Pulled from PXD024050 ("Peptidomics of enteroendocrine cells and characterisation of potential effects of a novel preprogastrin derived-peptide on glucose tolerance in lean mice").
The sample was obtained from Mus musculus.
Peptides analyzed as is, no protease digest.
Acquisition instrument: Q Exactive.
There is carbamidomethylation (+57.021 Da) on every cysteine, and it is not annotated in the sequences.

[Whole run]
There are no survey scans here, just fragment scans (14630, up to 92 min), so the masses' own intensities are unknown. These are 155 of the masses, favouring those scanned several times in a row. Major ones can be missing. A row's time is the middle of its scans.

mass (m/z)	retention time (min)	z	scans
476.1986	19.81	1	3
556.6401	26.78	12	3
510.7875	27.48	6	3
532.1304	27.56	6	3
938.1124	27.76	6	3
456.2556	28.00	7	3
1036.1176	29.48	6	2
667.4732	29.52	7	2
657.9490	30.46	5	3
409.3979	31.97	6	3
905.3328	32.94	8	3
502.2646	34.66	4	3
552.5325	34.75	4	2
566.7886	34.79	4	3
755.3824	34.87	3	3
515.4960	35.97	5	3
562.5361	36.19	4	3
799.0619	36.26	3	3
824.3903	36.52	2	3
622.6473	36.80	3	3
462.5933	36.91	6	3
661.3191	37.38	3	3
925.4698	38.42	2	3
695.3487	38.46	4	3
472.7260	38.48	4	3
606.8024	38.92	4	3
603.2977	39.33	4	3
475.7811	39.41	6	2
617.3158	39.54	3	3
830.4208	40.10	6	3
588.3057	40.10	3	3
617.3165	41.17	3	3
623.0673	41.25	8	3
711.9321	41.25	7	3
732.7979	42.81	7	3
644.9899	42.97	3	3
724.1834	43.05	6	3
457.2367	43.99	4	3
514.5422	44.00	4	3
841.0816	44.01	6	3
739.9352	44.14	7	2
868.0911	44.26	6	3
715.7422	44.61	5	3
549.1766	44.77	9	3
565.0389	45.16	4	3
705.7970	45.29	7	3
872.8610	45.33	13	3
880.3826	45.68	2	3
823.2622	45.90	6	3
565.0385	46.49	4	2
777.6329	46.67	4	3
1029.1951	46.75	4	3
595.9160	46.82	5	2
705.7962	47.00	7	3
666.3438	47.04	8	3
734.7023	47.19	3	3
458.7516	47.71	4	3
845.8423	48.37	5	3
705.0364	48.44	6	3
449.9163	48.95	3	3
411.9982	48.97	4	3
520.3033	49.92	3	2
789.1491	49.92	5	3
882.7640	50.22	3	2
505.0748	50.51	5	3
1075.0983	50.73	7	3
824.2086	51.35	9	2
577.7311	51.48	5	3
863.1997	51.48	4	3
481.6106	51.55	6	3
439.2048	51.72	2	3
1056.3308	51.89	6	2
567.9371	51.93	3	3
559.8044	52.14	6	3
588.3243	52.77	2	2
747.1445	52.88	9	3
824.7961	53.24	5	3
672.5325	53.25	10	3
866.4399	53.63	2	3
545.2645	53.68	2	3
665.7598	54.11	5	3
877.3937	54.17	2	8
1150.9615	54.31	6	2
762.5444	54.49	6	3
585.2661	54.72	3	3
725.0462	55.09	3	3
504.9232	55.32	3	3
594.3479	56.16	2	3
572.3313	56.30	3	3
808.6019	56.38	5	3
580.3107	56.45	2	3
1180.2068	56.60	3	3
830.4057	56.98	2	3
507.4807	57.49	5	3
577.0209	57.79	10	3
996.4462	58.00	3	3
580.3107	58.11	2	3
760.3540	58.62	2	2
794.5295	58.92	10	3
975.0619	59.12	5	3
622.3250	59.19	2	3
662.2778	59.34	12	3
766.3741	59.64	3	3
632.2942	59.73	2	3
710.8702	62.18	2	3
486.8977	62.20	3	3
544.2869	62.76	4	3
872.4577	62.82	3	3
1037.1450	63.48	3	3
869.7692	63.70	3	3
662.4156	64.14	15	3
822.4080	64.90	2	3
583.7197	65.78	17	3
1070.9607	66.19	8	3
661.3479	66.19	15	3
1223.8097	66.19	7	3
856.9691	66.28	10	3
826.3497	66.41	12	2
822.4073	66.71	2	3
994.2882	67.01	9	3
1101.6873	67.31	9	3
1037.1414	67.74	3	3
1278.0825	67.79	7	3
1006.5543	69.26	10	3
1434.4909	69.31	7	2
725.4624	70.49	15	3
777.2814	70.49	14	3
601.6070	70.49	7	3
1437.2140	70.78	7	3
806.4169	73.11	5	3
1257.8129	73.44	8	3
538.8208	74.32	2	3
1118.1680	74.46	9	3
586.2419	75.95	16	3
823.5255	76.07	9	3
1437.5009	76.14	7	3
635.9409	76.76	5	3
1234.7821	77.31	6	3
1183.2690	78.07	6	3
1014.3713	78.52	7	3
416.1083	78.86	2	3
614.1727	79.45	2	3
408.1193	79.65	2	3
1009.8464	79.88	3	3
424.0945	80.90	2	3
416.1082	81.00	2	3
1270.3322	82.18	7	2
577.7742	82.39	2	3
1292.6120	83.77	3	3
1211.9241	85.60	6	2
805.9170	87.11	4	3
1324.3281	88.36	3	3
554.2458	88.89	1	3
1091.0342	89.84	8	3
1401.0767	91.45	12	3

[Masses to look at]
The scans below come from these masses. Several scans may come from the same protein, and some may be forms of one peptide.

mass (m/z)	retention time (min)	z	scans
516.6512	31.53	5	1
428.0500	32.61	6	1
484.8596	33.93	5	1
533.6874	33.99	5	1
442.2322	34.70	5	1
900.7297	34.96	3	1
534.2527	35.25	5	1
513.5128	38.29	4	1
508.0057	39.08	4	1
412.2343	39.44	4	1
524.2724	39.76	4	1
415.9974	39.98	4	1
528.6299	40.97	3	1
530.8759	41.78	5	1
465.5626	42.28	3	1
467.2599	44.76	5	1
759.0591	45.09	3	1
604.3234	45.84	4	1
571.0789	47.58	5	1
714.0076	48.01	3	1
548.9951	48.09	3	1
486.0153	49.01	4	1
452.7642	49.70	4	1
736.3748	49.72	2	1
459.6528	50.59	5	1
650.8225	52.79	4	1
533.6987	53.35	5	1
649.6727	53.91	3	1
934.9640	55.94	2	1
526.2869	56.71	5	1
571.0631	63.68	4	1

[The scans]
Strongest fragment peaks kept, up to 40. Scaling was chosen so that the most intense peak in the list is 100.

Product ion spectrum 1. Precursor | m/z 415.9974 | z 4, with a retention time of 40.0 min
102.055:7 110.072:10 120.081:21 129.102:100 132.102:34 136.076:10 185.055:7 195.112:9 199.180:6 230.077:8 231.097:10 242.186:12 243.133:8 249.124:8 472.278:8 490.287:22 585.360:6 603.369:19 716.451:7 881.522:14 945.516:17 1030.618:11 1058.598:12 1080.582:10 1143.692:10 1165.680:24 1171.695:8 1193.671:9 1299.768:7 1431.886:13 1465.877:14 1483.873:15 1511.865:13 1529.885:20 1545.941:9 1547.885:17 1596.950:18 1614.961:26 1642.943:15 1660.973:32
Best hit: DNM[Oxidation]KKALKLLKTEL [near certain, 99%]
Source protein: Anterior gradient protein 2 homolog (Agr2, O88312)
Labelled peaks:
* 132.102 = y(1)
* 1660.973 = precursor
* 490.287 = y(4)
* 1529.885 = b(13)
* 603.369 = y(5)
* 945.516 = b(8)
* 881.522 = b(8)-CH4SO
* 1465.877 = b(13)-CH4SO
* 1431.886 = y(12)
* 1511.865 = b(13)-H2O
* 1058.598 = b(9)
* 1143.692 = a(10)
* 1545.941 = y(13)
* 1171.695 = b(10)
* 472.278 = y(4)-H2O
* 243.133 = y(2)-H2O
* 230.077 = b(2)
* 102.055 = immonium E
* 716.451 = y(6)
* 1299.768 = b(11)
* 585.360 = y(5)-H2O

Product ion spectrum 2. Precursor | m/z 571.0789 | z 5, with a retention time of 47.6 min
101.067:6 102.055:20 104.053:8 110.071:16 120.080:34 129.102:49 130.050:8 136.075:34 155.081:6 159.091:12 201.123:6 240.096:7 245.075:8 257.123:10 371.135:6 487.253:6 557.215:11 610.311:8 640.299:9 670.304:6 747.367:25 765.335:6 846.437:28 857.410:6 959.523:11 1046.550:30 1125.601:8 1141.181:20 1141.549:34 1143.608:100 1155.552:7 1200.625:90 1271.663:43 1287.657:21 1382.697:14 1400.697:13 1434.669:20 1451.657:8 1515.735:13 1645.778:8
Best hit: QQMWITKQEYDEAGPSIVHRKCF [near certain, 99%]
Source protein: Actin, alpha skeletal muscle (Acta1, P68134)
Labelled peaks:
* 1143.608 = y(9)
* 1200.625 = y(10)
* 1271.663 = y(11)
* 136.075 = immonium Y
* 120.080 = immonium F
* 1046.550 = y(8)
* 846.437 = y(6)
* 747.367 = y(5)
* 102.055 = immonium E
* 110.071 = immonium H
* 1382.697 = y(12)-H2O
* 1400.697 = y(12)
* 1515.735 = y(13)
* 159.091 = immonium W
* 959.523 = y(7)
* 557.215 = b(4)-NH3
* 257.123 = b(2)
* 104.053 = immonium M
* 1125.601 = y(9)-H2O
* 245.075 = DE internal
* 1451.657 = b(11)
* 610.311 = y(4)
* 240.096 = b(2)-NH3
* 1155.552 = b(9)-H2O
* 155.081 = GP internal
* 670.304 = b(5)-NH3
* 487.253 = TKQE internal
* 371.135 = b(3)-NH3
* 201.123 = SI internal

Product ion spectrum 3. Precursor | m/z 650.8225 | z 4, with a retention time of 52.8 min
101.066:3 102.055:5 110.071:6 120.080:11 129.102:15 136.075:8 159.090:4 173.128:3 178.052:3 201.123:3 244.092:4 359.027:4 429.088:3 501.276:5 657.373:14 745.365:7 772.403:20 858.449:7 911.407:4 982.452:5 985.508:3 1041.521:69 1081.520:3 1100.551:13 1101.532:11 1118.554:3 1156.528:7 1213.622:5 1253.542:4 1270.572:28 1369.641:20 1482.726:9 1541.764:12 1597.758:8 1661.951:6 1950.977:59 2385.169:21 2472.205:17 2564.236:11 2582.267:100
Best hit: QSGSFRVLQDLVNDGPDDRPAGTR [very likely, 90%]
Source protein: PDZ and LIM domain protein 3 (Pdlim3, O70209)
Labelled peaks:
* 1270.572 = y(12)
* 2385.169 = y(22)
* 1369.641 = y(13)
* 772.403 = y(7)
* 2472.205 = y(23)
* 657.373 = y(6)
* 1100.551 = b(10)-H2O
* 1541.764 = b(14)-H2O
* 1101.532 = b(10)-NH3
* 120.080 = immonium F
* 1482.726 = y(14)
* 1597.758 = y(15)
* 858.449 = b(8)-NH3
* 745.365 = b(7)-NH3
* 1156.528 = y(11)
* 1213.622 = b(11)-H2O
* 501.276 = y(5)
* 1253.542 = y(12)-NH3
* 244.092 = QD internal
* 985.508 = b(9)-H2O
* 1118.554 = b(10)

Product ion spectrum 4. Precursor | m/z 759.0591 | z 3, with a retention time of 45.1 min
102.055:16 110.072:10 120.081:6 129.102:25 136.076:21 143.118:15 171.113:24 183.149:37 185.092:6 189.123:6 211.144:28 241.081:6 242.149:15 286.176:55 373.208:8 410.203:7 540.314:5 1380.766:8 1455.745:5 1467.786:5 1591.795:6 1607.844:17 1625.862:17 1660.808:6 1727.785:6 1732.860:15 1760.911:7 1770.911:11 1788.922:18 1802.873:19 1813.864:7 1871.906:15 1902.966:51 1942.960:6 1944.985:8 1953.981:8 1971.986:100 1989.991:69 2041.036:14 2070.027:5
Best hit: VAAANIDDKRQVVSASYNSPIG [very likely, 90%]
Source protein: PDZ and LIM domain protein 3 (Pdlim3, O70209)
Labelled peaks:
* 1971.986 = b(19)-H2O
* 1989.991 = b(19)
* 286.176 = y(3)
* 1902.966 = b(18)
* 183.149 = PI-CO internal
* 211.144 = PI internal
* 171.113 = b(2)
* 136.076 = immonium Y
* 1788.922 = b(17)
* 1625.862 = b(16)
* 1607.844 = b(16)-H2O
* 242.149 = b(3)
* 143.118 = a(2)
* 1770.911 = b(17)-H2O
* 1380.766 = b(13)
* 1944.985 = y(18)-H2O
* 373.208 = y(4)
* 410.203 = b(5)-NH3
* 185.092 = SP internal
* 189.123 = y(2)
* 1467.786 = b(14)
* 2070.027 = b(20)-NH3
* 540.314 = b(6)

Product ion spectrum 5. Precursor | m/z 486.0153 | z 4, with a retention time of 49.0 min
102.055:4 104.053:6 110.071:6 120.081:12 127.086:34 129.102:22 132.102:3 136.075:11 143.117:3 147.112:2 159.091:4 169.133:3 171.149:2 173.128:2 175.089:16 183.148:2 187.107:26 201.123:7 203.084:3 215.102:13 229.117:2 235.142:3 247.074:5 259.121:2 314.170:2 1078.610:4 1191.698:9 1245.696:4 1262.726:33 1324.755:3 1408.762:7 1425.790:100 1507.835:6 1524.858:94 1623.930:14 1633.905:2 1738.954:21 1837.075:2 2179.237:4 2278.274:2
Best hit: AMDVVYALKRQGRTLYG [very likely, 90%]
Source protein: Histone H4 (H4c1, P62806)
Labelled peaks:
* 1425.790 = y(12)
* 1524.858 = y(13)
* 1262.726 = y(11)
* 187.107 = DV-CO internal
* 1738.954 = y(15)
* 175.089 = a(2)
* 1623.930 = y(14)
* 215.102 = DV internal
* 136.075 = immonium Y
* 1191.698 = y(10)
* 1408.762 = y(12)-NH3
* 1507.835 = y(13)-NH3
* 104.053 = immonium M
* 247.074 = MD internal
* 1078.610 = y(9)
* 1245.696 = y(11)-NH3
* 203.084 = b(2)
* 314.170 = DVV internal

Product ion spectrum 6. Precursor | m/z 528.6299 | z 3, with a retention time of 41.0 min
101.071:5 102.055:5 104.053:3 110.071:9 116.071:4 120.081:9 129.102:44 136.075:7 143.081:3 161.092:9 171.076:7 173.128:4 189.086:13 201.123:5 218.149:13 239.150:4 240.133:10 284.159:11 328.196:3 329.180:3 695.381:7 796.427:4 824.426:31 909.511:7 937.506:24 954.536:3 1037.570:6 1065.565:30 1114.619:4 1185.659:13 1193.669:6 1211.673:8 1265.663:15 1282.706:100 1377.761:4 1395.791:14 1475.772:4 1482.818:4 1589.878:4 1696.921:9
Best hit: TSLPAERIQEIQKA [very likely, 90%]
Source protein: Glycylpeptide N-tetradecanoyltransferase 1 (Nmt1, O70310)
Labelled peaks:
* 1282.706 = y(11)
* 1395.791 = y(12)
* 189.086 = b(2)
* 218.149 = y(2)
* 1185.659 = y(10)
* 284.159 = b(3)-H2O
* 161.092 = a(2)
* 171.076 = b(2)-H2O
* 695.381 = PAERIQ internal
* 101.071 = immonium Q
* 201.123 = y(2)-NH3
* 102.055 = immonium E
* 1482.818 = y(13)
* 1114.619 = y(9)
* 329.180 = y(3)-NH3
* 328.196 = y(3)-H2O

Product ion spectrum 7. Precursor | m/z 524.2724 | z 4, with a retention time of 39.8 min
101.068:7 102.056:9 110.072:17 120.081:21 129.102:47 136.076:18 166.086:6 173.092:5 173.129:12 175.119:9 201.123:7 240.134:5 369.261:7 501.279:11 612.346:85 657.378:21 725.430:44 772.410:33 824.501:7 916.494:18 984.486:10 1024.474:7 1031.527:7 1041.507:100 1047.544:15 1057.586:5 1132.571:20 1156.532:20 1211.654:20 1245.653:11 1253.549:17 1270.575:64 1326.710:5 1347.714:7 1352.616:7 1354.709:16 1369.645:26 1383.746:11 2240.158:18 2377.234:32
Against scan 3, the neutral mass is about 506.20 Da lighter. The peaks in common include scan 3's y(5), y(6), y(7), y(11), y(12) and y(13). Shifted by that mass: scan 3's b(10) to 612.346 (b(5) here).
Best hit: RVLQDLVNDGPDDRPAGTR [near certain, 99%]
Source protein: PDZ and LIM domain protein 3 (Pdlim3, O70209)
Labelled peaks:
* 1041.507 = y(10)
* 612.346 = b(5)
* 1270.575 = y(12)
* 725.430 = b(6)
* 772.410 = y(7)
* 1369.645 = y(13)
* 657.378 = y(6)
* 120.081 = b(2)-NH3^2+
* 1156.532 = y(11)
* 1253.549 = y(12)-NH3
* 1047.544 = precursor^2+
* 501.279 = y(5)
* 984.486 = y(9)
* 175.119 = y(1)
* 824.501 = b(7)
* 369.261 = b(3)
* 1352.616 = y(13)-NH3
* 1024.474 = y(10)-NH3

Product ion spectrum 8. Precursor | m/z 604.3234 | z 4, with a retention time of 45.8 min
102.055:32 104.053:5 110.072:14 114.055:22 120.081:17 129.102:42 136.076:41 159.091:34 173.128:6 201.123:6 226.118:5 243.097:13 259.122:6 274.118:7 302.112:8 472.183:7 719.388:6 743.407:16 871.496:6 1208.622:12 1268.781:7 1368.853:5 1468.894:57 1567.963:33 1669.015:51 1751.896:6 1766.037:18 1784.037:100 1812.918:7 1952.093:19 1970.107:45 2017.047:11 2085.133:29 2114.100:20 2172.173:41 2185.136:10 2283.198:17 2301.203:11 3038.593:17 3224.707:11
Best hit: [Acetyl]-AESDWDTVTVLRKKGPTAAQAK [near certain, 99%]
Source protein: Endothelial differentiation-related factor 1 (Edf1, Q9JMG1)
Labelled peaks:
* 1784.037 = y(17)
* 1468.894 = y(14)
* 1669.015 = y(16)
* 1970.107 = y(18)
* 129.102 = y(1)-H2O
* 2172.173 = y(20)
* 159.091 = immonium W
* 1567.963 = y(15)
* 102.055 = immonium E
* 2085.133 = y(19)
* 114.055 = b(1)
* 1952.093 = y(18)-H2O
* 1766.037 = y(17)-H2O
* 2283.198 = y(21)-H2O
* 743.407 = y(8)
* 243.097 = b(2)
* 2301.203 = y(21)
* 302.112 = DW internal
* 1268.781 = y(12)
* 274.118 = DW-CO internal
* 871.496 = y(9)
* 201.123 = y(2)-NH3

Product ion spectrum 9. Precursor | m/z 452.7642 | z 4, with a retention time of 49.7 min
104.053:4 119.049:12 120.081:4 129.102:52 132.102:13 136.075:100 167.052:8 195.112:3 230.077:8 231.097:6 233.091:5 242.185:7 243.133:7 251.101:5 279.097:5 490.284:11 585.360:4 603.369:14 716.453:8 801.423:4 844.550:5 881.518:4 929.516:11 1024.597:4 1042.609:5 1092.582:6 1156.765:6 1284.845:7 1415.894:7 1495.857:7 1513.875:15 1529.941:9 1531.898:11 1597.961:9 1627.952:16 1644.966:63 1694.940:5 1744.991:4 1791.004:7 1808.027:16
Against scan 1, this peptide measures about 147.07 Da heavier. The peaks in common include scan 1's y(1), y(4), y(5) and y(6). Shifted by that mass: scan 1's b(8) to 1092.582 (b(9) here).
Best hit: YDNMKKALKLLKTEL [near certain, 99%]
Source protein: Anterior gradient protein 2 homolog (Agr2, O88312)
Labelled peaks:
* 136.075 = immonium Y
* 1644.966 = y(14)
* 1808.027 = precursor
* 1627.952 = y(14)-NH3
* 603.369 = y(5)
* 132.102 = y(1)
* 490.284 = y(4)
* 1529.941 = y(13)
* 230.077 = DN internal
* 716.453 = y(6)
* 1284.845 = y(11)
* 242.185 = LK internal
* 1415.894 = y(12)
* 243.133 = y(2)-H2O
* 231.097 = TE internal
* 1156.765 = y(10)
* 1092.582 = b(9)
* 844.550 = y(7)
* 279.097 = b(2)
* 251.101 = a(2)
* 585.360 = y(5)-H2O
* 104.053 = immonium M

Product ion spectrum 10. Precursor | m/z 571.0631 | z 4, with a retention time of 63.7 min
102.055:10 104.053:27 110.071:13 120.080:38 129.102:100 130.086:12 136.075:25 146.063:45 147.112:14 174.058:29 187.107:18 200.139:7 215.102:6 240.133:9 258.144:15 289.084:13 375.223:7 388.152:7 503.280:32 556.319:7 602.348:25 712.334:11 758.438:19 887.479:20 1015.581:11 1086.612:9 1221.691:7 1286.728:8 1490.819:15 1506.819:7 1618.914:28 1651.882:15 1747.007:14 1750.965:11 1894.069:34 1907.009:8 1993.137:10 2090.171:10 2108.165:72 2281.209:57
Best hit: [Acetyl]-MDVFKKGFSIAKEGVVGAVEK [near certain, 99%]
Source protein: Gamma-synuclein (Sncg, Q9Z0F7)
Labelled peaks:
* 129.102 = y(1)-H2O
* 2108.165 = y(20)
* 2281.209 = precursor
* 146.063 = a(1)
* 120.080 = immonium F
* 1894.069 = y(18)
* 503.280 = y(5)
* 174.058 = b(1)
* 1618.914 = y(16)
* 104.053 = immonium M
* 602.348 = y(6)
* 887.479 = y(9)
* 758.438 = y(8)
* 187.107 = DV-CO internal
* 1490.819 = y(15)
* 258.144 = y(2)-H2O
* 1747.007 = y(17)
* 147.112 = y(1)
* 289.084 = b(2)
* 130.086 = y(1)-NH3
* 1015.581 = y(10)
* 102.055 = immonium E
* 2090.171 = y(20)-H2O
* 1993.137 = y(19)
* 1086.612 = y(11)
* 1286.728 = y(13)
* 1907.009 = b(18)
* 388.152 = b(3)
* 200.139 = AK internal
* 375.223 = y(3)
* 215.102 = DV internal

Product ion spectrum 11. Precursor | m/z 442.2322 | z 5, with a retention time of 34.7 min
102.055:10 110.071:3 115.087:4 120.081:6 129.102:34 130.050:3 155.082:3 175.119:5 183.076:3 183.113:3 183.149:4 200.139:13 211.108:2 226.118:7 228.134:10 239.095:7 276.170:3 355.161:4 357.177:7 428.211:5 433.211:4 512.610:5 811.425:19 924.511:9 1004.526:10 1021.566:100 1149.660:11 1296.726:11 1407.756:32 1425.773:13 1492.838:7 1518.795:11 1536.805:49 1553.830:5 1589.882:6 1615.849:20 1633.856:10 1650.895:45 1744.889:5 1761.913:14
Best hit: NLEAEPQEFKPIGTAHNRR [near certain, 99%]
Source protein: PDZ and LIM domain protein 3 (Pdlim3, O70209)
Labelled peaks:
* 1021.566 = y(9)
* 1536.805 = y(13)-NH3
* 1650.895 = y(14)
* 1407.756 = y(12)-H2O
* 811.425 = y(7)
* 1761.913 = y(15)-H2O
* 1425.773 = y(12)
* 200.139 = a(2)
* 1296.726 = y(11)
* 1149.660 = y(10)
* 102.055 = immonium E
* 1633.856 = y(14)-NH3
* 228.134 = b(2)
* 924.511 = y(8)
* 226.118 = PQ internal
* 357.177 = b(3)
* 120.081 = immonium F
* 175.119 = y(1)
* 1553.830 = y(13)
* 428.211 = b(4)
* 355.161 = EPQ internal
* 276.170 = FK internal
* 110.071 = immonium H
* 211.108 = b(2)-NH3

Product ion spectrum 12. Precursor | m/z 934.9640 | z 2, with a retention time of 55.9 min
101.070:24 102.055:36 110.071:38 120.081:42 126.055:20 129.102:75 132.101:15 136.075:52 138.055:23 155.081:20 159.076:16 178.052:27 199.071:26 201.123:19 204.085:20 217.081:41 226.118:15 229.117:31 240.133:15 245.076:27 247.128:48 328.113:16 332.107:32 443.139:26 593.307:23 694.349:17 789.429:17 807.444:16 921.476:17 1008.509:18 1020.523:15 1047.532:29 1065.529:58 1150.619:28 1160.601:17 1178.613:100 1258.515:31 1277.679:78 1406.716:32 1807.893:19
Best hit: ASPSHLTLNSGLVESEDL [near certain, 99%]
Source protein: Palladin (Palld, Q9ET54)
Labelled peaks:
* 1178.613 = b(12)
* 1277.679 = b(13)
* 1065.529 = b(11)
* 247.128 = y(2)
* 217.081 = ES internal
* 110.071 = immonium H
* 102.055 = immonium E
* 332.107 = SED internal
* 1406.716 = b(14)
* 229.117 = y(2)-H2O
* 1150.619 = a(12)
* 245.076 = ED internal
* 199.071 = ES-H2O internal
* 593.307 = b(6)
* 1008.509 = b(10)
* 921.476 = b(9)
* 694.349 = b(7)
* 1160.601 = b(12)-H2O
* 789.429 = b(8)-H2O
* 159.076 = b(2)
* 132.101 = y(1)

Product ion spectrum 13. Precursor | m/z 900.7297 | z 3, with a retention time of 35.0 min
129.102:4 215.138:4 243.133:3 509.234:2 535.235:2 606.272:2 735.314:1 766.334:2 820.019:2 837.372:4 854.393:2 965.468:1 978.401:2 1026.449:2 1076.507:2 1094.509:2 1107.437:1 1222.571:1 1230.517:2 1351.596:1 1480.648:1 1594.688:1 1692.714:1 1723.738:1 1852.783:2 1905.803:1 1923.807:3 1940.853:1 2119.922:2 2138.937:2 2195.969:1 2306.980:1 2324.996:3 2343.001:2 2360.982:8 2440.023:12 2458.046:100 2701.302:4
Best hit: LEPPAQDQEAKEQEENEEAKSGED [very likely, 90%]
Source protein: Gamma-synuclein (Sncg, Q9Z0F7)
Labelled peaks:
* 2458.046 = y(22)
* 2440.023 = y(22)-H2O
* 2360.982 = y(21)
* 215.138 = a(2)
* 243.133 = b(2)
* 820.019 = y(22)^3+
* 606.272 = y(6)
* 535.235 = y(5)
* 509.234 = PPAQD internal
* 978.401 = y(9)
* 2343.001 = y(21)-H2O
* 1692.714 = y(15)
* 735.314 = y(7)
* 1107.437 = y(10)

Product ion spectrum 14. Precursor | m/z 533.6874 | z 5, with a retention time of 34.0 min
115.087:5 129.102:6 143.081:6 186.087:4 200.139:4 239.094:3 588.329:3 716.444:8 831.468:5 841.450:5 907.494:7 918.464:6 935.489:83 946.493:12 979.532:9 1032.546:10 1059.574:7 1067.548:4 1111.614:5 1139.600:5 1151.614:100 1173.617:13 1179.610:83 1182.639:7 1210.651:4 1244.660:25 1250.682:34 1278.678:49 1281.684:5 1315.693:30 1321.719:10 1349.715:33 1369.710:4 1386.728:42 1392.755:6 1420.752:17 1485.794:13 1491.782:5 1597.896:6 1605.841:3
Best hit: TAHNRRAQPFVAAANIDDKRQVVS [very likely, 90%]
Source protein: PDZ and LIM domain protein 3 (Pdlim3, O70209)
Labelled peaks:
* 1151.614 = a(10)
* 935.489 = b(8)
* 1179.610 = b(10)
* 1278.678 = b(11)
* 1386.728 = y(13)
* 1250.682 = a(11)
* 1349.715 = b(12)
* 1315.693 = y(12)
* 1244.660 = y(11)
* 1420.752 = b(13)
* 1485.794 = y(14)
* 1173.617 = y(10)
* 946.493 = y(8)
* 1321.719 = a(12)
* 1032.546 = b(9)
* 716.444 = y(6)
* 1059.574 = y(9)
* 907.494 = a(8)
* 918.464 = b(8)-NH3
* 1392.755 = a(13)
* 143.081 = AA internal
* 115.087 = AA-CO internal
* 1491.782 = b(14)
* 831.468 = y(7)
* 186.087 = AN internal
* 1369.710 = y(13)-NH3
* 1605.841 = b(15)

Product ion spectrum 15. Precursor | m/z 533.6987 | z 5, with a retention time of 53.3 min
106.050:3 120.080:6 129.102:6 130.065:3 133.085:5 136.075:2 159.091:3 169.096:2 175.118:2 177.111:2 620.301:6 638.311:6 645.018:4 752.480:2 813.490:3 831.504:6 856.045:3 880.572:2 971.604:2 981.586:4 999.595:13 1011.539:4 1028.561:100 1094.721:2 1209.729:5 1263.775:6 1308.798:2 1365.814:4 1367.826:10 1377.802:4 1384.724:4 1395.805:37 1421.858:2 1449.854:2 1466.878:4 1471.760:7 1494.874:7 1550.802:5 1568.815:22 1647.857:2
Best hit: KKIQFSVPAPPSQLDPRQVEMIR [very likely, 90%]
Source protein: Protein phosphatase 1 regulatory subunit 1B (Ppp1r1b, Q60829)
Labelled peaks:
* 1028.561 = y(8)
* 1568.815 = y(13)
* 999.595 = b(9)
* 1471.760 = y(12)
* 831.504 = b(7)
* 120.080 = immonium F
* 638.311 = PPSQLD internal
* 129.102 = b(2)^2+
* 1550.802 = y(13)-H2O
* 1011.539 = y(8)-NH3
* 981.586 = b(9)-H2O
* 645.018 = y(17)^3+
* 1384.724 = y(11)
* 813.490 = b(7)-H2O
* 971.604 = a(9)
* 1647.857 = y(14)-H2O
* 175.118 = y(1)
* 169.096 = PA internal

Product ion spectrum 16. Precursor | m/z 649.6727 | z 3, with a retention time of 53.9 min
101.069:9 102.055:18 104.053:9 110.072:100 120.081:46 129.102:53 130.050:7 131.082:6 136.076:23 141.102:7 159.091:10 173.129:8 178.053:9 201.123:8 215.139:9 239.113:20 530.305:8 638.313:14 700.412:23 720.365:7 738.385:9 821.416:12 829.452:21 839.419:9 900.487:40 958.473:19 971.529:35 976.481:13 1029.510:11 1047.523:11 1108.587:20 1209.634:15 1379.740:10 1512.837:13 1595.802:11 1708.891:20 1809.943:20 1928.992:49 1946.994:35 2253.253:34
Best hit: HTITDAVTHAAEGLGRLGQ [near certain, 99%]
Source protein: Protein FAM25A (Fam25a, Q8CF02)
Labelled peaks:
* 110.072 = immonium H
* 900.487 = y(9)
* 1946.994 = precursor
* 971.529 = y(10)
* 700.412 = y(7)
* 829.452 = y(8)
* 1108.587 = y(11)
* 1708.891 = y(17)
* 1809.943 = y(18)
* 239.113 = b(2)
* 958.473 = b(9)-H2O
* 102.055 = immonium E
* 1209.634 = y(12)
* 976.481 = b(9)
* 821.416 = b(8)-H2O
* 1029.510 = b(10)-H2O
* 1047.523 = b(10)
* 1595.802 = y(16)
* 1379.740 = y(14)
* 839.419 = b(8)
* 215.139 = TI internal
* 738.385 = b(7)
* 201.123 = VT internal
* 530.305 = y(5)
* 173.129 = VT-CO internal
* 720.365 = b(7)-H2O
* 130.050 = y(1)-NH3

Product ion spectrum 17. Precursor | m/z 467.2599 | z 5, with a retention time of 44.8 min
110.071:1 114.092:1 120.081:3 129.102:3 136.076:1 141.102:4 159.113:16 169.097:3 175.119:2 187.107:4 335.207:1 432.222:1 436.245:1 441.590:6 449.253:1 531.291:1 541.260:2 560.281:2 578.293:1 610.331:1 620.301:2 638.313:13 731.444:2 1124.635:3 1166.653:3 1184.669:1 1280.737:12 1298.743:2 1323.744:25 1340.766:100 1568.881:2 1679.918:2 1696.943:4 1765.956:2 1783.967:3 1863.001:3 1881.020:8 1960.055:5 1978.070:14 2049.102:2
Best hit: SVPAPPSQLDPRQVEMIRRR [near certain, 98%]
Source protein: Protein phosphatase 1 regulatory subunit 1B (Ppp1r1b, Q60829)
Labelled peaks:
* 1340.766 = y(10)
* 1323.744 = y(10)-NH3
* 159.113 = a(2)
* 1978.070 = y(16)
* 638.313 = PPSQLD internal
* 1881.020 = y(15)
* 1960.055 = y(16)-H2O
* 187.107 = b(2)
* 1696.943 = y(13)
* 1863.001 = y(15)-H2O
* 169.097 = b(2)-H2O
* 1783.967 = y(14)
* 175.119 = y(1)
* 1568.881 = y(12)
* 2049.102 = y(17)
* 1765.956 = y(14)-H2O
* 731.444 = y(5)
* 1679.918 = y(13)-NH3
* 541.260 = PSQLD internal
* 610.331 = PRQVE internal
* 531.291 = b(6)-H2O
* 578.293 = PAPPSQ internal

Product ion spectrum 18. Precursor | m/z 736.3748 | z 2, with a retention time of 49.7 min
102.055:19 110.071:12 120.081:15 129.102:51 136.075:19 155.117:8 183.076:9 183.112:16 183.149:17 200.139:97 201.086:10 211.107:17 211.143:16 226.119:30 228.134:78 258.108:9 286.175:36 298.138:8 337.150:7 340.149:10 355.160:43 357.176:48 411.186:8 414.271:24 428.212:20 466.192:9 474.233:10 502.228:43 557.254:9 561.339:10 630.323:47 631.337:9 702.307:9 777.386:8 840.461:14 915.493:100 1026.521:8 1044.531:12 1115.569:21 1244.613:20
Against scan 11, this peptide measures about 735.39 Da lighter. The peaks in common include scan 11's b(2), b(3) and b(4). Shifted by that mass: that scan's y(9) to 286.175 (y(3) here), y(10) to 414.271 (y(4) here), y(11) to 561.339 (y(5) here), y(14) to 915.493 (y(8) here).
Best hit: NLEAEPQEFKPIG [near certain, 99%]
Source protein: PDZ and LIM domain protein 3 (Pdlim3, O70209)
Labelled peaks:
* 915.493 = y(8)
* 200.139 = a(2)
* 228.134 = b(2)
* 357.176 = b(3)
* 630.323 = PQEFK internal
* 502.228 = PQEF internal
* 355.160 = EPQ internal
* 286.175 = y(3)
* 226.119 = PQ internal
* 414.271 = y(4)
* 1115.569 = y(10)
* 428.212 = b(4)
* 1244.613 = y(11)
* 102.055 = immonium E
* 211.107 = b(2)-NH3
* 183.149 = PI-CO internal
* 211.143 = PI internal
* 120.081 = immonium F
* 1044.531 = y(9)
* 340.149 = b(3)-NH3
* 561.339 = y(5)
* 201.086 = EA internal
* 557.254 = b(5)
* 258.108 = QE internal
* 183.076 = EA-H2O internal
* 1026.521 = y(9)-H2O
* 298.138 = AEP internal
* 411.186 = b(4)-NH3
* 337.150 = EPQ-H2O internal

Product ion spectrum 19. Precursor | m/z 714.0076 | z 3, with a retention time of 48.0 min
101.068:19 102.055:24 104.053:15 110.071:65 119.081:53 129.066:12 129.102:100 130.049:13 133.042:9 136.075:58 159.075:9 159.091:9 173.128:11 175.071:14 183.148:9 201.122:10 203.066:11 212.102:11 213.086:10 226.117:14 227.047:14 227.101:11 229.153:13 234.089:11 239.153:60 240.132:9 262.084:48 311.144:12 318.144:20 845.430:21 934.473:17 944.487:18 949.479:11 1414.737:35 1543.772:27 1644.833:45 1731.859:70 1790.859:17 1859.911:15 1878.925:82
Best hit: TCFSTEGPNLVTRCKDALA [very likely, 90%]
Source protein: Albumin (Alb, P07724)
Labelled peaks:
* 1878.925 = y(17)
* 1731.859 = y(16)
* 262.084 = b(2)
* 1644.833 = y(15)
* 1414.737 = y(13)
* 1543.772 = y(14)
* 102.055 = immonium E
* 934.473 = y(8)
* 234.089 = a(2)
* 133.042 = immonium C(cam)

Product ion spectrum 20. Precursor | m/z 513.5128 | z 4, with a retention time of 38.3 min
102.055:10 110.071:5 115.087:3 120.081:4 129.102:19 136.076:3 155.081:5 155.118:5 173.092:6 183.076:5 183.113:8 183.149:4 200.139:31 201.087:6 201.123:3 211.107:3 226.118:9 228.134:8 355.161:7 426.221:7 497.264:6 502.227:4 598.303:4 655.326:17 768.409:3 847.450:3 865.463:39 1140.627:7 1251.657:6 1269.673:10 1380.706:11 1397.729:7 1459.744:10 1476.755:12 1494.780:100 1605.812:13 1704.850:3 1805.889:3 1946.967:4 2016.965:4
Against scan 11, the neutral mass is about 156.10 Da lighter. The peaks in common include that scan's b(2). Moved by the same mass: scan 11's y(7) to 655.326 (y(6) here), y(8) to 768.409 (y(7) here), y(9) to 865.463 (y(8) here), y(11) to 1140.627 (y(10) here), y(12) to 1269.673 (y(11) here).
Best hit: NLEAEPQEFKPIGTAHNR [near certain, 99%]
Source protein: PDZ and LIM domain protein 3 (Pdlim3, O70209)
Labelled peaks:
* 1494.780 = y(13)
* 865.463 = y(8)
* 200.139 = a(2)
* 655.326 = y(6)
* 1605.812 = y(14)-H2O
* 1380.706 = y(12)-NH3
* 1269.673 = y(11)
* 102.055 = immonium E
* 226.118 = PQ internal
* 228.134 = b(2)
* 355.161 = EPQ internal
* 426.221 = y(3)
* 1140.627 = y(10)
* 1397.729 = y(12)
* 173.092 = TA internal
* 1251.657 = y(11)-H2O
* 201.087 = EA internal
* 183.076 = EA-H2O internal
* 155.081 = TA-H2O internal
* 110.071 = immonium H
* 502.227 = PQEF internal
* 598.303 = y(5)
* 120.081 = immonium F
* 768.409 = y(7)
* 211.107 = b(2)-NH3
* 1805.889 = y(16)-H2O
* 847.450 = y(8)-H2O

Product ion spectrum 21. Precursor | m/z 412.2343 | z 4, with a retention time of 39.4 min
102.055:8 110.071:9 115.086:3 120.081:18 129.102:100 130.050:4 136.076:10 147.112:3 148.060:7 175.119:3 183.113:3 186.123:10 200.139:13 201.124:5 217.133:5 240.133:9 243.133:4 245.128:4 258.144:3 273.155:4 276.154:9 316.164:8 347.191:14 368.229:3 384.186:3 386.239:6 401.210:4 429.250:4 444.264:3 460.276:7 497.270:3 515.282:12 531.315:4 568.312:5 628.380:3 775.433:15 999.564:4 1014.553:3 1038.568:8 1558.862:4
Best hit: SGKIEVEKPFAIAKE [near certain, 99%]
Source protein: Peptidyl-prolyl cis-trans isomerase B (Ppib, P24369)
Labelled peaks:
* 120.081 = immonium F
* 775.433 = y(7)
* 347.191 = y(3)
* 515.282 = b(5)
* 276.154 = y(2)
* 102.055 = immonium E
* 316.164 = PFA internal
* 460.276 = y(4)
* 148.060 = y(1)
* 386.239 = b(4)
* 130.050 = y(1)-H2O
* 429.250 = PFAI internal
* 273.155 = b(3)
* 531.315 = y(5)
* 1014.553 = y(9)-H2O
* 368.229 = b(4)-H2O
* 258.144 = b(5)^2+
* 628.380 = PFAIAK internal
* 497.270 = b(5)-H2O

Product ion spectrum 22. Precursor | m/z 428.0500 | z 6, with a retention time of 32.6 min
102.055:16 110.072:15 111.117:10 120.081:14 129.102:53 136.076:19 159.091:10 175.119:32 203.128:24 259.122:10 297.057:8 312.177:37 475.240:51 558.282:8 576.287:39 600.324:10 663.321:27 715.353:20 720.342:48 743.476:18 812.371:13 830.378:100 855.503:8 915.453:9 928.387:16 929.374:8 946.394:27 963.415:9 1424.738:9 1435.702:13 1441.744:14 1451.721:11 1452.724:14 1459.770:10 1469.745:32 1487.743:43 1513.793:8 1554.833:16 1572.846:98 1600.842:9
Best hit: RKWEDDLKKNSSINEGSTYHR [near certain, 99%]
Source protein: Protein phosphatase 1 regulatory subunit 12A (Ppp1r12a, Q9DBR7)
Labelled peaks:
* 830.378 = b(6)
* 1572.846 = a(13)
* 475.240 = y(3)
* 720.342 = y(6)
* 576.287 = y(4)
* 312.177 = y(2)
* 175.119 = y(1)
* 1469.745 = b(12)-H2O
* 663.321 = y(5)
* 946.394 = y(8)-NH3
* 715.353 = b(5)
* 136.076 = immonium Y
* 102.055 = immonium E
* 110.072 = immonium H
* 812.371 = b(6)-H2O
* 159.091 = immonium W
* 600.324 = b(4)
* 1600.842 = b(13)
* 558.282 = y(4)-H2O

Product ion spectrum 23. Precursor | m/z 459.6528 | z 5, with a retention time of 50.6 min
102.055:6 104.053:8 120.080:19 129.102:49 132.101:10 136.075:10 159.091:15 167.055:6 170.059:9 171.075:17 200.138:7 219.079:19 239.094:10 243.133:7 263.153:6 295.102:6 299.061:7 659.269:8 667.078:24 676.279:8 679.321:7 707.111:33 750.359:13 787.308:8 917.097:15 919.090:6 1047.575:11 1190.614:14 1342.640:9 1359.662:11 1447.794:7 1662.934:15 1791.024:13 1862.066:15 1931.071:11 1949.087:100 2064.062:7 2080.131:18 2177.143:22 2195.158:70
Best hit: VDMSAKSKIQKLSKAMREML [near certain, 99%]
Source protein: ATP synthase peripheral stalk subunit OSCP, mitochondrial (Atp5po, Q9DB20)
Labelled peaks:
* 1949.087 = y(17)
* 2195.158 = y(19)
* 2177.143 = y(19)-H2O
* 219.079 = MS internal
* 2080.131 = y(18)
* 1862.066 = y(16)
* 1662.934 = y(14)
* 750.359 = y(6)
* 1791.024 = y(15)
* 1931.071 = y(17)-H2O
* 132.101 = y(1)
* 104.053 = immonium M
* 1447.794 = y(12)
* 679.321 = y(5)
* 200.138 = AK internal
* 102.055 = immonium E

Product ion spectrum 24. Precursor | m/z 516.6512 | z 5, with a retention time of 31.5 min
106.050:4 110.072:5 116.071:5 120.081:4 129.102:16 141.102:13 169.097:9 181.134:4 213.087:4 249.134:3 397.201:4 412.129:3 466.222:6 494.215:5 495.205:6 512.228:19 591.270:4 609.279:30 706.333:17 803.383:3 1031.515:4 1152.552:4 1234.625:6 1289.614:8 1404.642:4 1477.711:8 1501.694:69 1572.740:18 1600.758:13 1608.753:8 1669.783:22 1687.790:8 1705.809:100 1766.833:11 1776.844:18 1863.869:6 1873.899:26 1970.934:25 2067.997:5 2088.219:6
Best hit: KHMDPPPAPMQDRSPSPRHPDVS [near certain, 99%]
Source protein: Microtubule-associated protein 1B (Map1b, P14873)
Labelled peaks:
* 1705.809 = y(15)
* 1501.694 = b(13)
* 609.279 = b(5)
* 1873.899 = y(17)
* 1970.934 = y(18)
* 512.228 = b(4)
* 1776.844 = y(16)
* 706.333 = b(6)
* 141.102 = PA-CO internal
* 169.097 = PA internal
* 1608.753 = y(14)
* 1687.790 = y(15)-H2O
* 1477.711 = y(13)
* 495.205 = b(4)-NH3
* 1234.625 = y(11)
* 2067.997 = y(19)
* 494.215 = b(4)-H2O
* 110.072 = immonium H
* 106.050 = y(1)
* 213.087 = DP internal
* 591.270 = b(5)-H2O
* 397.201 = b(3)
* 249.134 = b(2)-NH3
* 803.383 = b(7)

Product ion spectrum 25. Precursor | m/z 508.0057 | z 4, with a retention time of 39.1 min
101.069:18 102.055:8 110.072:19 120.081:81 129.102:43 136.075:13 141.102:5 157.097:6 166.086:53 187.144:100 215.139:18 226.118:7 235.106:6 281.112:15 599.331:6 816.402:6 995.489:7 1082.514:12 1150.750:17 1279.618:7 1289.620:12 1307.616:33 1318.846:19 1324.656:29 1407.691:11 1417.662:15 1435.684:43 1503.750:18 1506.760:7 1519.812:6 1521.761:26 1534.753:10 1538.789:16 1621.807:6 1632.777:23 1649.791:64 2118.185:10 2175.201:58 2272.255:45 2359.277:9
Best hit: TISEEERKVHSPQQVDF [very likely, 90%]
Source protein: Myosin light chain kinase, smooth muscle (Mylk, Q6PDN3)
Labelled peaks:
* 187.144 = a(2)
* 120.081 = immonium F
* 166.086 = y(1)
* 1521.761 = b(13)
* 110.072 = immonium H
* 215.139 = b(2)
* 1503.750 = b(13)-H2O
* 281.112 = y(2)
* 102.055 = immonium E
* 1279.618 = b(11)-NH3
* 226.118 = PQ internal
* 816.402 = b(14)-H2O^2+

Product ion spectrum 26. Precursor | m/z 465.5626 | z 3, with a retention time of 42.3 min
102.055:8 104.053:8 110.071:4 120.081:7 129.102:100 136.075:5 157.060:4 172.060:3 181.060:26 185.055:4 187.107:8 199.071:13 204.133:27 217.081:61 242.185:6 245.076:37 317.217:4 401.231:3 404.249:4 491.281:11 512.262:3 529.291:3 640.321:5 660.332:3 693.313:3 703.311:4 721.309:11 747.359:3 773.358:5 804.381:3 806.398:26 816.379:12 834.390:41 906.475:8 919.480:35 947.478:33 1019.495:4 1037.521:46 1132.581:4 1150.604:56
Best hit: DEIMRAGMSSLKG [near certain, 99%]
Source protein: T-complex protein 1 subunit zeta (Cct6a, P80317)
Labelled peaks:
* 217.081 = a(2)
* 1150.604 = y(11)
* 1037.521 = y(10)
* 245.076 = b(2)
* 204.133 = y(2)
* 491.281 = y(5)
* 187.107 = y(2)-NH3
* 906.475 = y(9)
* 102.055 = immonium E
* 104.053 = immonium M
* 242.185 = LK internal
* 640.321 = y(12)^2+
* 773.358 = b(7)
* 404.249 = y(4)
* 317.217 = y(3)
* 401.231 = IMR internal

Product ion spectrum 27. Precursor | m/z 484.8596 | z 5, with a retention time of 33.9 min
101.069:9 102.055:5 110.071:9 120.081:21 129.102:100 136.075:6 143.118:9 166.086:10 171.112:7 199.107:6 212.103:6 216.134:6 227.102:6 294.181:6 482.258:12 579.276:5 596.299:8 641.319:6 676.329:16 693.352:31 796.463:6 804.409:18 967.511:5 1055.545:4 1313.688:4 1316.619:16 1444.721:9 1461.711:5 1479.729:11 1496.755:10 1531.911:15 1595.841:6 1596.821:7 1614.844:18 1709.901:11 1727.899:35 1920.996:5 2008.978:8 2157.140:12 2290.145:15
Best hit: LGIKPESAQPHRPTTNPNTSKF [very likely, 90%]
Source protein: Cysteine and glycine-rich protein 2 (Csrp2, P97314)
Labelled peaks:
* 1727.899 = b(16)
* 693.352 = y(6)
* 120.081 = immonium F
* 804.409 = y(14)-NH3^2+
* 676.329 = y(6)-NH3
* 2290.145 = y(21)-NH3
* 482.258 = y(4)
* 1709.901 = b(16)-H2O
* 1479.729 = y(13)-NH3
* 166.086 = y(1)
* 1496.755 = y(13)
* 143.118 = a(2)
* 101.069 = immonium Q
* 110.071 = immonium H
* 596.299 = y(5)
* 2008.978 = y(18)
* 1596.821 = b(15)-NH3
* 171.112 = b(2)
* 796.463 = b(8)
* 212.103 = NP internal
* 294.181 = y(2)
* 216.134 = SK internal
* 227.102 = PE internal
* 199.107 = PT internal
* 1595.841 = b(15)-H2O
* 1920.996 = b(18)-H2O
* 102.055 = immonium E
* 579.276 = y(5)-NH3
* 1055.545 = b(20)-NH3^2+

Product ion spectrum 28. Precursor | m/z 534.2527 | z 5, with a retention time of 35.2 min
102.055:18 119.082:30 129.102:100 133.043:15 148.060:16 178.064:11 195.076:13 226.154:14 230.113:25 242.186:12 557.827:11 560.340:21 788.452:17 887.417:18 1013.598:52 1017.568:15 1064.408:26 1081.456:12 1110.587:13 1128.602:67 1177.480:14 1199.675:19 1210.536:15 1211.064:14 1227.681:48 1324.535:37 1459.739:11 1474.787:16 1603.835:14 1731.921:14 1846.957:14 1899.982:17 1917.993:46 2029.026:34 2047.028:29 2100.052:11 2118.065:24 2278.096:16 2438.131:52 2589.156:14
Best hit: TQCCAEADKESCLTPKLDGVKEK [near certain, 99%]
Source protein: Albumin (Alb, P07724)
Labelled peaks:
* 129.102 = y(1)-H2O
* 1013.598 = y(9)
* 2438.131 = y(21)
* 1917.993 = y(17)
* 2029.026 = y(18)-H2O
* 2047.028 = y(18)
* 1064.408 = b(9)
* 230.113 = b(2)
* 2118.065 = y(19)
* 560.340 = y(5)
* 102.055 = immonium E
* 788.452 = y(7)
* 1899.982 = y(17)-H2O
* 2278.096 = y(20)
* 1474.787 = y(13)
* 133.043 = immonium C(cam)
* 1731.921 = y(15)
* 1211.064 = y(21)-NH3^2+
* 1846.957 = y(16)
* 1603.835 = y(14)
* 226.154 = PK internal
* 242.186 = KL internal
* 2100.052 = y(19)-H2O
* 557.827 = y(10)^2+

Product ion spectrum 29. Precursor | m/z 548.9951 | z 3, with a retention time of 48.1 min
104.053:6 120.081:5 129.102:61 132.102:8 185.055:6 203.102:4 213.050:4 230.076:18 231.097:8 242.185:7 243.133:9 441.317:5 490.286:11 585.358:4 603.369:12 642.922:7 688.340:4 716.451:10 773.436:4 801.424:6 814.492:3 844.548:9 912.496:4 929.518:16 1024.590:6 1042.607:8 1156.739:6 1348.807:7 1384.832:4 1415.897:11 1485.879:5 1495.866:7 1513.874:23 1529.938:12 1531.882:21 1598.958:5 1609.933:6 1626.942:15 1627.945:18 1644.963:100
Relative to scan 1, the neutral mass is about 16.00 Da lighter. Recurring here: that scan's b(2), y(1), y(4), y(5) and y(6). Moved by the same mass: scan 1's b(8) to 929.518, b(9) to 1042.607, b(13) to 1513.874, y(12) to 1415.897, y(13) to 1529.938.
Best hit: DNMKKALKLLKTEL [near certain, 99%]
Source protein: Anterior gradient protein 2 homolog (Agr2, O88312)
Labelled peaks:
* 1644.963 = precursor
* 1513.874 = b(13)
* 230.076 = b(2)
* 929.518 = b(8)
* 1529.938 = y(13)
* 603.369 = y(5)
* 1415.897 = y(12)
* 490.286 = y(4)
* 716.451 = y(6)
* 243.133 = y(2)-H2O
* 844.548 = y(7)
* 231.097 = TE internal
* 132.102 = y(1)
* 1042.607 = b(9)
* 1495.866 = b(13)-H2O
* 242.185 = LK internal
* 801.424 = b(7)
* 104.053 = immonium M
* 1024.590 = b(9)-H2O
* 441.317 = KKAL internal
* 1485.879 = a(13)
* 912.496 = b(8)-NH3
* 213.050 = b(2)-NH3
* 773.436 = a(7)
* 688.340 = b(6)
* 585.358 = y(5)-H2O
* 1384.832 = b(12)
* 203.102 = TE-CO internal

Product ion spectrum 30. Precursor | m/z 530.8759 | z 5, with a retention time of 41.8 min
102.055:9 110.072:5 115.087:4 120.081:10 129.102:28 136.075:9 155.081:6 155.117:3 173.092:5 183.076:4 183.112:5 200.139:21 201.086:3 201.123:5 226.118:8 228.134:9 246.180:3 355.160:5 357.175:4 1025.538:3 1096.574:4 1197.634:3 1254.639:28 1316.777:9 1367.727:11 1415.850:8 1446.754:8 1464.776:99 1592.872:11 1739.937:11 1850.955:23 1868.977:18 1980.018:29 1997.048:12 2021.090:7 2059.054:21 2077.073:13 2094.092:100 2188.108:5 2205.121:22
Against scan 11, this peptide measures about 443.22 Da heavier. Recurring here: that scan's b(2) and b(3). Moved by the same mass: that scan's y(7) to 1254.639 (y(11) here), y(8) to 1367.727 (y(12) here), y(9) to 1464.776 (y(13) here), y(10) to 1592.872 (y(14) here), y(11) to 1739.937 (y(15) here).
Best hit: NLEAEPQEFKPIGTAHNRRAQPF [near certain, 99%]
Source protein: PDZ and LIM domain protein 3 (Pdlim3, O70209)
Labelled peaks:
* 2094.092 = y(18)
* 1464.776 = y(13)
* 1980.018 = y(17)-NH3
* 1254.639 = y(11)
* 1850.955 = y(16)-H2O
* 2205.121 = y(19)-H2O
* 200.139 = a(2)
* 1868.977 = y(16)
* 2077.073 = y(18)-NH3
* 1997.048 = y(17)
* 1592.872 = y(14)
* 1739.937 = y(15)
* 1367.727 = y(12)
* 120.081 = immonium F
* 102.055 = immonium E
* 228.134 = b(2)
* 1446.754 = y(13)-H2O
* 226.118 = PQ internal
* 155.081 = TA-H2O internal
* 110.072 = immonium H
* 173.092 = TA internal
* 355.160 = EPQ internal
* 357.175 = b(3)
* 183.076 = EA-H2O internal
* 1096.574 = y(9)
* 201.086 = EA internal
* 1197.634 = y(10)
* 1025.538 = y(8)

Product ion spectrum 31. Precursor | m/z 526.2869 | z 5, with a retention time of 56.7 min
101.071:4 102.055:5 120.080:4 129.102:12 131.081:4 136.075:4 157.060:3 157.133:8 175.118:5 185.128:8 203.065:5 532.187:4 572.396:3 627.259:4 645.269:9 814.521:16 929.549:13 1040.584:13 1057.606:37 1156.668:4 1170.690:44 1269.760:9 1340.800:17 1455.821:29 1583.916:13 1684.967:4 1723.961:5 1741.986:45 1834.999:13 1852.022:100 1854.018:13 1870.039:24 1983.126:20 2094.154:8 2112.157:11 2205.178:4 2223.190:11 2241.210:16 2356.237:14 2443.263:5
Best hit: IASDEEIQGTKDAVIQDLERKLR [near certain, 99%]
Source protein: Palladin (Palld, Q9ET54)
Labelled peaks:
* 1852.022 = y(16)-H2O
* 1741.986 = y(15)
* 1170.690 = y(9)
* 1057.606 = y(8)
* 1455.821 = y(12)
* 1870.039 = y(16)
* 1983.126 = y(17)
* 1340.800 = y(11)
* 814.521 = y(6)
* 2241.210 = y(19)
* 2356.237 = y(20)
* 1040.584 = y(8)-NH3
* 1583.916 = y(13)
* 929.549 = y(7)
* 2223.190 = y(19)-H2O
* 2112.157 = y(18)
* 645.269 = b(6)
* 1269.760 = y(10)
* 157.133 = a(2)
* 2094.154 = y(18)-H2O
* 185.128 = b(2)
* 1723.961 = y(15)-H2O
* 175.118 = y(1)
* 2443.263 = y(21)
* 102.055 = immonium E
* 203.065 = SD internal
* 627.259 = b(6)-H2O
* 101.071 = immonium Q
* 1684.967 = y(14)
* 572.396 = y(4)

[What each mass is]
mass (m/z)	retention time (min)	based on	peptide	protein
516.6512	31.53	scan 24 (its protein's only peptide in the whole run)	KHMDPPPAPMQDRSPSPRHPDVS	Map1b (rests on one peptide)
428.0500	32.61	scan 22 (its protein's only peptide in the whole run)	RKWEDDLKKNSSINEGSTYHR	Ppp1r12a (rests on one peptide)
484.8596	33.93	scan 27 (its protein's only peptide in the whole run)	LGIKPESAQPHRPTTNPNTSKF	Csrp2 (rests on one peptide)
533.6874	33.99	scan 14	TAHNRRAQPFVAAANIDDKRQVVS	Pdlim3
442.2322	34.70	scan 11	NLEAEPQEFKPIGTAHNRR	Pdlim3
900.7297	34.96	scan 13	LEPPAQDQEAKEQEENEEAKSGED	Sncg
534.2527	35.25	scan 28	TQCCAEADKESCLTPKLDGVKEK	Alb
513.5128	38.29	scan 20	NLEAEPQEFKPIGTAHNR	Pdlim3
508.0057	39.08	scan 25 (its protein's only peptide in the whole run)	TISEEERKVHSPQQVDF	Mylk (rests on one peptide)
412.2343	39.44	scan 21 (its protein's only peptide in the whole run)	SGKIEVEKPFAIAKE	Ppib (rests on one peptide)
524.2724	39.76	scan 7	RVLQDLVNDGPDDRPAGTR	Pdlim3
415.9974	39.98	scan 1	DNM[Oxidation]KKALKLLKTEL	Agr2
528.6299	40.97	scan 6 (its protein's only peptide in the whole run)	TSLPAERIQEIQKA	Nmt1 (rests on one peptide)
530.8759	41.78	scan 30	NLEAEPQEFKPIGTAHNRRAQPF	Pdlim3
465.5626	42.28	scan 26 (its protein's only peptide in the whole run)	DEIMRAGMSSLKG	Cct6a (rests on one peptide)
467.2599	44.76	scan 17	SVPAPPSQLDPRQVEMIRRR	Ppp1r1b
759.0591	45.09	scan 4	VAAANIDDKRQVVSASYNSPIG	Pdlim3
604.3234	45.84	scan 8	[Acetyl]-AESDWDTVTVLRKKGPTAAQAK	Edf1
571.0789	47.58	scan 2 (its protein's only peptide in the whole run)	QQMWITKQEYDEAGPSIVHRKCF	Acta1 (rests on one peptide)
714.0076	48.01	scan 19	TCFSTEGPNLVTRCKDALA	Alb
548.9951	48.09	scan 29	DNMKKALKLLKTEL	Agr2
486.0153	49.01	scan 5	AMDVVYALKRQGRTLYG	H4c1
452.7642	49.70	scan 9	YDNMKKALKLLKTEL	Agr2
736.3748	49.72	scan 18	NLEAEPQEFKPIG	Pdlim3
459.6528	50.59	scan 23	VDMSAKSKIQKLSKAMREML	Atp5po
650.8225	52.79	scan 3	QSGSFRVLQDLVNDGPDDRPAGTR	Pdlim3
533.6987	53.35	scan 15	KKIQFSVPAPPSQLDPRQVEMIR	Ppp1r1b
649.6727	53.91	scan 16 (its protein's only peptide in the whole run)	HTITDAVTHAAEGLGRLGQ	Fam25a (rests on one peptide)
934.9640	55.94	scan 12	ASPSHLTLNSGLVESEDL	Palld
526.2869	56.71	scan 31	IASDEEIQGTKDAVIQDLERKLR	Palld
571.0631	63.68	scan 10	[Acetyl]-MDVFKKGFSIAKEGVVGAVEK	Sncg

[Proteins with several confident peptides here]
- Scans 1, 9 and 29: 2 peptides of Anterior gradient protein 2 homolog (Agr2, O88312). These scans cover residues 161-175 of its 175 residues.
- Scans 3, 4, 7, 11, 14, 18, 20 and 30: 8 peptides of PDZ and LIM domain protein 3 (Pdlim3, O70209). These scans cover residues 104-148 and 201-224 of its 316 residues.
- Scans 10 and 13: 2 peptides of Gamma-synuclein (Sncg, Q9Z0F7). These scans cover residues 1-21 and 100-123 of its 123 residues.
- Scans 12 and 31: 2 peptides of Palladin (Palld, Q9ET54). These scans cover residues 899-921 and 1391-1408 of its 1408 residues.
- Scans 15 and 17: 2 peptides of Protein phosphatase 1 regulatory subunit 1B (Ppp1r1b, Q60829). These scans cover residues 7-31 of its 194 residues.
- Scans 19 and 28: 2 peptides of Albumin (Alb, P07724). These scans cover residues 190-212 and 590-608 of its 608 residues.